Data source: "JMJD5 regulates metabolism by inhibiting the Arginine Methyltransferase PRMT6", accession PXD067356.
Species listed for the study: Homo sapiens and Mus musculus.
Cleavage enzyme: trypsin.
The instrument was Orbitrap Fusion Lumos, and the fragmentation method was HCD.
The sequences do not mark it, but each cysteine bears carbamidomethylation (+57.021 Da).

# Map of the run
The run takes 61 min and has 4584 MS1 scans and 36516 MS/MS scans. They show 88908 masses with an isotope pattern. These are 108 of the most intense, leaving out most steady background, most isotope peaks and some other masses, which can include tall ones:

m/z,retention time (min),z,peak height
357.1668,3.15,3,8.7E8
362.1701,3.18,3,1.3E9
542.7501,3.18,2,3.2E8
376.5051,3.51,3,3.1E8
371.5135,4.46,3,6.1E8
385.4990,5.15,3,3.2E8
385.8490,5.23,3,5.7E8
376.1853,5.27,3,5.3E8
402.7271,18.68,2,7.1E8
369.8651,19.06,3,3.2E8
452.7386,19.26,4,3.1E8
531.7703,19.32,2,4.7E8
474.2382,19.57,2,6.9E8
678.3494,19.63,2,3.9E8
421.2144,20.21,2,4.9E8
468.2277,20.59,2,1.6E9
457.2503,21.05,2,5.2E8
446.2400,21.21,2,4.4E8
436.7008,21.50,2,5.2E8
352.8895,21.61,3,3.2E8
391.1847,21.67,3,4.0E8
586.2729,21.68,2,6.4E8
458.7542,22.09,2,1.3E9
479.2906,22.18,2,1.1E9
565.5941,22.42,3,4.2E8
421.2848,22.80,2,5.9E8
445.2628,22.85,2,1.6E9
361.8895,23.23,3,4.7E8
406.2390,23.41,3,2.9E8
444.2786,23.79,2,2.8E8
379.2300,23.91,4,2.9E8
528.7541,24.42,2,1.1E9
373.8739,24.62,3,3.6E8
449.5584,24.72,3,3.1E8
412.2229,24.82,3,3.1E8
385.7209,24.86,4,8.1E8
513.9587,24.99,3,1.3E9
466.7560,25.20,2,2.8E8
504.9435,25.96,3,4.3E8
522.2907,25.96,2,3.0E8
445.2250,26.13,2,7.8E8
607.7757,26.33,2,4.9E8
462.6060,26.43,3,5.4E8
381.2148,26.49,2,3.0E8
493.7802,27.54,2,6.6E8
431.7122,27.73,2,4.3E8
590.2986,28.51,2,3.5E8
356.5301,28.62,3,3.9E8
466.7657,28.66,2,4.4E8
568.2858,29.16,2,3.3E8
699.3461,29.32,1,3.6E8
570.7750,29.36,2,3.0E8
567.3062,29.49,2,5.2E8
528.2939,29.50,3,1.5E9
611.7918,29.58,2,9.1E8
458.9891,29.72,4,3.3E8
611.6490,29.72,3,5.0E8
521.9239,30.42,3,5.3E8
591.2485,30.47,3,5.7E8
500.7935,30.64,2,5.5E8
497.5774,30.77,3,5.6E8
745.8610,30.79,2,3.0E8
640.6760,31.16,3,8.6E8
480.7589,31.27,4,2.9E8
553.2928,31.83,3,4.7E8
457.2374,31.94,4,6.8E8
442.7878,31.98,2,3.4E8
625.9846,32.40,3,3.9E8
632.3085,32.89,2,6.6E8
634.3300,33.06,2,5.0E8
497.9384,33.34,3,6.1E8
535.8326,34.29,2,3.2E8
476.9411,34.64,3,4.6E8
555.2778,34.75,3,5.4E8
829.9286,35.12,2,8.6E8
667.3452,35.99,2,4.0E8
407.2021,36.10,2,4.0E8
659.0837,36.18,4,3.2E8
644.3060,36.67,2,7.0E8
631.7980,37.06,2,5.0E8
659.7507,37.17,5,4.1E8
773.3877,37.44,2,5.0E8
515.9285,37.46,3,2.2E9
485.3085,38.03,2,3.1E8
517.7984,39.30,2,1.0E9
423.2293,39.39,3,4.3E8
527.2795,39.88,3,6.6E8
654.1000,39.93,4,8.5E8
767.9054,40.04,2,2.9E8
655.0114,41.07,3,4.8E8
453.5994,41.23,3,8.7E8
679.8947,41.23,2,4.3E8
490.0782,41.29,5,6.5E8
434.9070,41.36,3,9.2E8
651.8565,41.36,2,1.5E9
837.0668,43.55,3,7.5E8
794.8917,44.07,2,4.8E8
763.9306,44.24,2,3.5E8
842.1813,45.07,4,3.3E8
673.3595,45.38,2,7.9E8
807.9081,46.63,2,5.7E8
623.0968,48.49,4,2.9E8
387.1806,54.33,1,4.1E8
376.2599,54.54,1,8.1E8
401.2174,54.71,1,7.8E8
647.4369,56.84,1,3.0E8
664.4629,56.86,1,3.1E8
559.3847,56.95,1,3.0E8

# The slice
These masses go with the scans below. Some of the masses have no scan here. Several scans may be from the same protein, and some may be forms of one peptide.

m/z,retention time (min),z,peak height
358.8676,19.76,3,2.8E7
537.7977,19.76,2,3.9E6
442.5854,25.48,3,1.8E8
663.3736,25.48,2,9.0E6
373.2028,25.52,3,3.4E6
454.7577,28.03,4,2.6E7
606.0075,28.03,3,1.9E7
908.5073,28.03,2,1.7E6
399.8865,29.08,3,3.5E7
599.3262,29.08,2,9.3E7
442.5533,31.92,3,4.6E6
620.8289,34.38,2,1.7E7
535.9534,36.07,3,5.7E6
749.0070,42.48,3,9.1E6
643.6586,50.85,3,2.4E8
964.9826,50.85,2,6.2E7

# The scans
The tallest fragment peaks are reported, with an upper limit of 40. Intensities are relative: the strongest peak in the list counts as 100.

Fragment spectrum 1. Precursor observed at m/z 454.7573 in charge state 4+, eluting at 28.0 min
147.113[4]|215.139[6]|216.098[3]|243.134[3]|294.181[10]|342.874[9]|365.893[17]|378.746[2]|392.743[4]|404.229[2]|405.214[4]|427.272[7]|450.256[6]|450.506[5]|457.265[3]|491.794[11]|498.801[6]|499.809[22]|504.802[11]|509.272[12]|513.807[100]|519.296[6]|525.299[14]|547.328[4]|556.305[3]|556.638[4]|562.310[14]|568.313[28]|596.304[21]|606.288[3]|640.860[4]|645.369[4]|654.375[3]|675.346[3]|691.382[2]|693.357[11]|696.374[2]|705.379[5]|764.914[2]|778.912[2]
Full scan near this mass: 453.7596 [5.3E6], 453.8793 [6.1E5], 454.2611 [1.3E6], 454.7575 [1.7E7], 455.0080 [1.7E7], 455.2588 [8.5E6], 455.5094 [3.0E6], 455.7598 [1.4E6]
Ion assignments:
m/z 147.113: y1
m/z 215.139: a2
m/z 216.098: SQ internal
m/z 243.134: b2
m/z 294.181: y2
m/z 342.874: b9+++
m/z 404.229: y3-H2O
m/z 405.214: y3-NH3
m/z 450.256: parent-H2O++++
m/z 450.506: parent-NH3++++
m/z 504.802: b9-H2O++
m/z 509.272: y4
m/z 513.807: b9++
m/z 525.299: y14+++
m/z 568.313: y15+++
m/z 596.304: y5
m/z 645.369: b12-H2O++
m/z 654.375: b12++
m/z 675.346: y6-H2O
m/z 693.357: y6
Candidate: LEVRVVRSSPPSSQFK
Estimated probability: 99%
From: Arginyl-tRNA--protein transferase 1 (ATE1, O95260)

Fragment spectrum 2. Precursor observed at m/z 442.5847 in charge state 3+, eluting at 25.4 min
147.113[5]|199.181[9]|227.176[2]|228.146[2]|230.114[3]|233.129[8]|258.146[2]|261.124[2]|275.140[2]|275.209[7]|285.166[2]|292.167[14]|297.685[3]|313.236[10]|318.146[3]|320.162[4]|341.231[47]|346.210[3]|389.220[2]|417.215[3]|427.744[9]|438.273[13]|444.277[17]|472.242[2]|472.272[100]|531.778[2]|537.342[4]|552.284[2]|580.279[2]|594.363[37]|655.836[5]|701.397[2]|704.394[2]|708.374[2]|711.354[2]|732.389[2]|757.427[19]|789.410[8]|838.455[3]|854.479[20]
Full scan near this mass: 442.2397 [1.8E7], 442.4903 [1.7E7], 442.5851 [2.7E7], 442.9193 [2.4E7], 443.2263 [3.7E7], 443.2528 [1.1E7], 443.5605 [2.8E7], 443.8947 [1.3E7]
Ion assignments:
m/z 147.113: y1
m/z 228.146: b2
m/z 233.129: PY-CO internal
m/z 261.124: PY internal
m/z 275.209: y2
m/z 285.166: b5++
m/z 292.167: YK internal
m/z 297.685: y5++
m/z 313.236: a3
m/z 318.146: PYG internal
m/z 320.162: YGV internal
m/z 341.231: b3
m/z 417.215: PYGV internal
m/z 427.744: y7++
m/z 438.273: y3
m/z 444.277: a4
m/z 472.272: b4
m/z 537.342: y4
m/z 580.279: PYGVY internal
m/z 594.363: y5
m/z 704.394: a6
m/z 708.374: PYGVYK internal
m/z 732.389: b6
m/z 757.427: y6
m/z 789.410: b7
m/z 854.479: y7
Candidate: RAIMPYGVYKK
Estimated probability: 99%
From: Arginyl-tRNA--protein transferase 1 (ATE1, O95260)

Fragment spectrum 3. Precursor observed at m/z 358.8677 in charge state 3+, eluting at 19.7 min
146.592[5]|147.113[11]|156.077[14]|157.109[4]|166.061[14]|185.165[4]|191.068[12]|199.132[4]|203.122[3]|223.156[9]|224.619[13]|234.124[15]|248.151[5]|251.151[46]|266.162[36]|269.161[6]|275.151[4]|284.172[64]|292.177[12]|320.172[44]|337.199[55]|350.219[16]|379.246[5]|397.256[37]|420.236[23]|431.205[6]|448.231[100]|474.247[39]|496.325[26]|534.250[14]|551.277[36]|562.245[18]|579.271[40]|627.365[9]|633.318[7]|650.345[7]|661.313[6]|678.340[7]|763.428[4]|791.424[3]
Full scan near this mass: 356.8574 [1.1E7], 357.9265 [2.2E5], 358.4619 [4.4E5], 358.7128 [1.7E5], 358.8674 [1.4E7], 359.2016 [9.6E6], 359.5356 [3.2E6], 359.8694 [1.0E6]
Ion assignments:
m/z 147.113: y1
m/z 199.132: y3++
m/z 223.156: IH-CO internal
m/z 224.619: b3++
m/z 251.151: IH internal
m/z 266.162: y2-H2O
m/z 284.172: y2
m/z 292.177: a2
m/z 320.172: b2
m/z 350.219: VIH internal
m/z 379.246: y3-H2O
m/z 397.256: y3
m/z 420.236: a3
m/z 431.205: b3-NH3
m/z 448.231: b3
m/z 496.325: y4
m/z 551.277: a4
m/z 562.245: b4-NH3
m/z 579.271: b4
m/z 627.365: y5
m/z 650.345: a5
m/z 661.313: b5-NH3
m/z 678.340: b5
m/z 763.428: a6
m/z 791.424: b6
Candidate: RYQMVIHK
Estimated probability: 99%
From: Arginyl-tRNA--protein transferase 1 (ATE1, O95260)

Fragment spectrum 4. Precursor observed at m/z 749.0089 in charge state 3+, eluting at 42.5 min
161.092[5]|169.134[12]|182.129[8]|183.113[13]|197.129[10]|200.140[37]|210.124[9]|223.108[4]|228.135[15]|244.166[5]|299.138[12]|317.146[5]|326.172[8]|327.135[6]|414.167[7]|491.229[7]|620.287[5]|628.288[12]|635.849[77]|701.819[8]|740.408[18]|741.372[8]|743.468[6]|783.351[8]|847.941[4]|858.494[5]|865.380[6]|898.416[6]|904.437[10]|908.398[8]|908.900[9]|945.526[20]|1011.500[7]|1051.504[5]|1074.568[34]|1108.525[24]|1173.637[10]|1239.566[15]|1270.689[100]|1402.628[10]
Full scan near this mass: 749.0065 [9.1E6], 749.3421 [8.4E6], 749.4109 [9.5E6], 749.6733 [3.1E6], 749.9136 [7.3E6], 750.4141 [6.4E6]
Ion assignments:
m/z 161.092: a2
m/z 244.166: y2
m/z 299.138: b3-H2O
m/z 317.146: b3
m/z 414.167: SYY internal
m/z 491.229: y4
m/z 620.287: y10++
m/z 628.288: y5
m/z 701.819: y11++
m/z 741.372: y6
m/z 783.351: y12++
m/z 904.437: y7
m/z 908.398: y14++
m/z 908.900: y14++ isotope
m/z 1051.504: y8
m/z 1108.525: y9
m/z 1239.566: y10
m/z 1402.628: y11
Candidate: TSQLSYYYMGFYIHSCPK
Estimated probability: 99%
From: Arginyl-tRNA--protein transferase 1 (ATE1, O95260)
Likely interfering peptide: QVPVESDLQEIIK (2+, m/z 749.41): b2 228.135, y6 743.468, y7 858.494, y8 945.526, y9 1074.568, y10 1173.637, y11 1270.689

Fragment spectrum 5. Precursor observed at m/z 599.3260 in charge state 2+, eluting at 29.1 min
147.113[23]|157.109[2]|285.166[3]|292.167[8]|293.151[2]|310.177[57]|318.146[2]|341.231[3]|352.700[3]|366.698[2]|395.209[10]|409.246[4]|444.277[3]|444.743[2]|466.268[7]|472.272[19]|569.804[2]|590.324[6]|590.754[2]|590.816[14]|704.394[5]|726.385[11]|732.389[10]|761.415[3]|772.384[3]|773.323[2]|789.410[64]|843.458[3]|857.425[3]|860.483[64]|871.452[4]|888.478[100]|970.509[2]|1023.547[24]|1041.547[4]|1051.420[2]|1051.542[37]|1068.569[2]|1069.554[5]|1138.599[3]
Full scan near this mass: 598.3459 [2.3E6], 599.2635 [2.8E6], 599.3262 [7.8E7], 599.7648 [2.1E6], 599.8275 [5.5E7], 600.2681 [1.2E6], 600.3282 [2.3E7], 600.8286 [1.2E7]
Relative to scan 2, the neutral mass is about 128.09 Da lighter. Shared peaks include that scan's b3, b4, b5++, b6, b7 and y1. Shifted by that mass: that scan's y3 to 310.177 (y2 here), y4 to 409.246 (y3 here), y5 to 466.268 (y4 here), y7 to 726.385 (y6 here).
Ion assignments:
m/z 147.113: y1
m/z 285.166: b5++
m/z 292.167: y2-H2O
m/z 293.151: y2-NH3
m/z 310.177: y2
m/z 318.146: PYG internal
m/z 341.231: b3
m/z 366.698: b6++
m/z 395.209: b7++
m/z 409.246: y3
m/z 444.277: a4
m/z 444.743: b8++
m/z 466.268: y4
m/z 472.272: b4
m/z 590.324: parent-H2O++
m/z 590.816: parent-NH3++
m/z 704.394: a6
m/z 726.385: y6
m/z 732.389: b6
m/z 761.415: a7
m/z 772.384: b7-NH3
m/z 789.410: b7
m/z 857.425: y7
m/z 860.483: a8
m/z 871.452: b8-NH3
m/z 888.478: b8
m/z 970.509: y8
m/z 1023.547: a9
m/z 1041.547: y9
m/z 1051.542: b9
Candidate: RAIMPYGVYK
Estimated probability: 99%
From: Arginyl-tRNA--protein transferase 1 (ATE1, O95260)

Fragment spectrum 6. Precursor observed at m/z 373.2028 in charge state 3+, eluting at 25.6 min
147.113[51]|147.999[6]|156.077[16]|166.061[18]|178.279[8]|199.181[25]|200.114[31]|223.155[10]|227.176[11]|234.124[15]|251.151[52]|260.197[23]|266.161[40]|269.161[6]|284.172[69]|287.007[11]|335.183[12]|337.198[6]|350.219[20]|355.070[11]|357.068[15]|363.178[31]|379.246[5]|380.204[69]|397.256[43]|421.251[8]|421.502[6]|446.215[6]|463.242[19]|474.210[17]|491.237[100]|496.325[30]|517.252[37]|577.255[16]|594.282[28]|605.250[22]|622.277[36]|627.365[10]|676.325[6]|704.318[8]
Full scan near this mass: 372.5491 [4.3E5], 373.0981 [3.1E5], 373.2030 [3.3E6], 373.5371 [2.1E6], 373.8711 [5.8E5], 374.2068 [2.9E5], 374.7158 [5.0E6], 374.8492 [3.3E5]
Compared with scan 3, the neutral mass is about 43.01 Da heavier. The peaks in common include scan 3's y1, y2, y3, y4 and y5. Shifted by that mass: that scan's b2 to 363.178, b3 to 491.237, b4 to 622.277.
Ion assignments:
m/z 147.113: y1
m/z 200.114: b1
m/z 223.155: IH-CO internal
m/z 251.151: IH internal
m/z 266.161: y2-H2O
m/z 284.172: y2
m/z 335.183: a2
m/z 350.219: VIH internal
m/z 363.178: b2
m/z 379.246: y3-H2O
m/z 397.256: y3
m/z 463.242: a3
m/z 474.210: b3-NH3
m/z 491.237: b3
m/z 496.325: y4
m/z 594.282: a4
m/z 605.250: b4-NH3
m/z 622.277: b4
m/z 627.365: y5
m/z 704.318: b5-NH3
Candidate: (+43.01)-RYQMVIHK
Estimated probability: 90%
From: Arginyl-tRNA--protein transferase 1 (ATE1, O95260)

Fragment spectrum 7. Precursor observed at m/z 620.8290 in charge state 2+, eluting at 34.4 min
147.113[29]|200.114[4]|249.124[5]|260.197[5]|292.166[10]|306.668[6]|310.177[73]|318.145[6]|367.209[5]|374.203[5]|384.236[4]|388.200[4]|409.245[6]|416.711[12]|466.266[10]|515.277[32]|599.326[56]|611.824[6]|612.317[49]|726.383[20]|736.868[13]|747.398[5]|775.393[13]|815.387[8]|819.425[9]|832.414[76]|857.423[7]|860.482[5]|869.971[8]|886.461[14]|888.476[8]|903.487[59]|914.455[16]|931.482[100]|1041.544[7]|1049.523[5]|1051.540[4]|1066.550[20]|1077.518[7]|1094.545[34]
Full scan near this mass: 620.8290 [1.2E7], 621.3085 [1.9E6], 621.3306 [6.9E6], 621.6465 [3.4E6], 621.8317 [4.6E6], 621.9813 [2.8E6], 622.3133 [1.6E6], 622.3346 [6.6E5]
Against scan 5, the neutral mass is about 43.01 Da heavier. Shared peaks include scan 5's y1, y2, y3, y4, y6, y7 and y9. Shifted by that mass, divided by the ion's charge: scan 5's b3 to 384.236, b4 to 515.277, b5++ to 306.668, b6 to 775.393, b6++ to 388.200.
Ion assignments:
m/z 147.113: y1
m/z 200.114: b1
m/z 292.166: y2-H2O
m/z 306.668: b5++
m/z 310.177: y2
m/z 318.145: PYG internal
m/z 367.209: b3-NH3
m/z 384.236: b3
m/z 388.200: b6++
m/z 409.245: y3
m/z 416.711: b7++
m/z 466.266: y4
m/z 515.277: b4
m/z 611.824: parent-H2O++
m/z 726.383: y6
m/z 747.398: a6
m/z 775.393: b6
m/z 815.387: b7-NH3
m/z 832.414: b7
m/z 857.423: y7
m/z 903.487: a8
m/z 914.455: b8-NH3
m/z 931.482: b8
m/z 1041.544: y9
m/z 1066.550: a9
m/z 1077.518: b9-NH3
m/z 1094.545: b9
Candidate: (+43.01)-RAIMPYGVYK
Estimated probability: 90%
From: Arginyl-tRNA--protein transferase 1 (ATE1, O95260)

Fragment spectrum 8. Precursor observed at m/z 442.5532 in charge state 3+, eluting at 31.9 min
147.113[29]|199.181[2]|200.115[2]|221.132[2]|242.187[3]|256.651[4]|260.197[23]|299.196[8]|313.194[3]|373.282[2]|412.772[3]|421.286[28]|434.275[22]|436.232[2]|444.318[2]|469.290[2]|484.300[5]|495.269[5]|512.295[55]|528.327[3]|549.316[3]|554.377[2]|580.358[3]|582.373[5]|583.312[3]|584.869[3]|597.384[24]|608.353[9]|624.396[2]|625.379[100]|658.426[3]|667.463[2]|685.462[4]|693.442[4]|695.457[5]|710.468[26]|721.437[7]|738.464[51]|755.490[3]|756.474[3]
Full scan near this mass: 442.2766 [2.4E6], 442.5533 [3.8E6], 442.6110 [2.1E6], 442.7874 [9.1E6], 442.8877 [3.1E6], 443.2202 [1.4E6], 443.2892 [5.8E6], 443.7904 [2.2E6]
Ion assignments:
m/z 436.232: y3
m/z 549.316: y4
m/z 583.312: y9++
Candidate: CSERMLLFRN
Estimated probability: 90%
From: Arginyl-tRNA--protein transferase 1 (ATE1, O95260)

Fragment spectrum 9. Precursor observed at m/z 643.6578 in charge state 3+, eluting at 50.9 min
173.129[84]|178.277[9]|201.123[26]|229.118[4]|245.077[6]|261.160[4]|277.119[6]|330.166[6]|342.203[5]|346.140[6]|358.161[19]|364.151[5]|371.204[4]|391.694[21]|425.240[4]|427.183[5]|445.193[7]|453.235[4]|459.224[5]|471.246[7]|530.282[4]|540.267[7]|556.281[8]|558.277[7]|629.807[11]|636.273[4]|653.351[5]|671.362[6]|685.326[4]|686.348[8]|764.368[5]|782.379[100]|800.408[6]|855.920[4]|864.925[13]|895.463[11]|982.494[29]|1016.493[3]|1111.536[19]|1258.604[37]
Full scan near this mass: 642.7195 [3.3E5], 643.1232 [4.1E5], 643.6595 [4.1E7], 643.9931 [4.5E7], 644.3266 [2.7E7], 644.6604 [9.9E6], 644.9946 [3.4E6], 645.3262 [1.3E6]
Ion assignments:
m/z 173.129: a2
m/z 201.123: b2
m/z 229.118: DL internal
m/z 245.077: ED internal
m/z 261.160: IF internal
m/z 277.119: FE internal
m/z 330.166: b3
m/z 342.203: DLI internal
m/z 346.140: FES-H2O internal
m/z 358.161: LED internal
m/z 364.151: FES internal
m/z 371.204: y3
m/z 391.694: y7++
m/z 427.183: b4-H2O
m/z 445.193: b4
m/z 471.246: LEDL internal
m/z 530.282: a5
m/z 540.267: b5-H2O
m/z 556.281: y5
m/z 558.277: b5
m/z 629.807: y11++
m/z 636.273: PENASH internal
m/z 653.351: b6-H2O
m/z 671.362: b6
m/z 685.326: y6
m/z 686.348: y12++
m/z 764.368: y7-H2O
m/z 782.379: y7
m/z 800.408: y14++
m/z 855.920: y15-H2O++
m/z 864.925: y15++
m/z 895.463: y8
m/z 982.494: y9
m/z 1016.493: b9-H2O
m/z 1111.536: y10
m/z 1258.604: y11
Candidate: SLEDLIFESLPENASHK
Estimated probability: 99%
From: Arginyl-tRNA--protein transferase 1 (ATE1, O95260)

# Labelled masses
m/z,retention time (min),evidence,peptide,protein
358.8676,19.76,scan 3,RYQMVIHK,ATE1
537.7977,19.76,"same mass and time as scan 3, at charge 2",RYQMVIHK,ATE1
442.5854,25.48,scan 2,RAIMPYGVYKK,ATE1
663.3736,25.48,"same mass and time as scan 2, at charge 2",RAIMPYGVYKK,ATE1
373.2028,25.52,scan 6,(+43.01)-RYQMVIHK,ATE1
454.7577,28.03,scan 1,LEVRVVRSSPPSSQFK,ATE1
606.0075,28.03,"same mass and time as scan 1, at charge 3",LEVRVVRSSPPSSQFK,ATE1
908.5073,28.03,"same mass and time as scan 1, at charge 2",LEVRVVRSSPPSSQFK,ATE1
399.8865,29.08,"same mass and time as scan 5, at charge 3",RAIMPYGVYK,ATE1
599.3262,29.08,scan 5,RAIMPYGVYK,ATE1
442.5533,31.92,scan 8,CSERMLLFRN,ATE1
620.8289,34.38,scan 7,(+43.01)-RAIMPYGVYK,ATE1
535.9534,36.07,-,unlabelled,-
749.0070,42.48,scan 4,TSQLSYYYMGFYIHSCPK,ATE1
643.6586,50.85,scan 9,SLEDLIFESLPENASHK,ATE1
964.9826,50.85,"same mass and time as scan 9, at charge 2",SLEDLIFESLPENASHK,ATE1

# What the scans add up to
- Scans 1, 2, 3, 4, 5, 6, 7, 8 and 9: 7 peptides of Arginyl-tRNA--protein transferase 1 (ATE1, O95260). These scans cover residues 253-285, 297-304, 398-415, 477-487 and 509-518 of its 518 residues.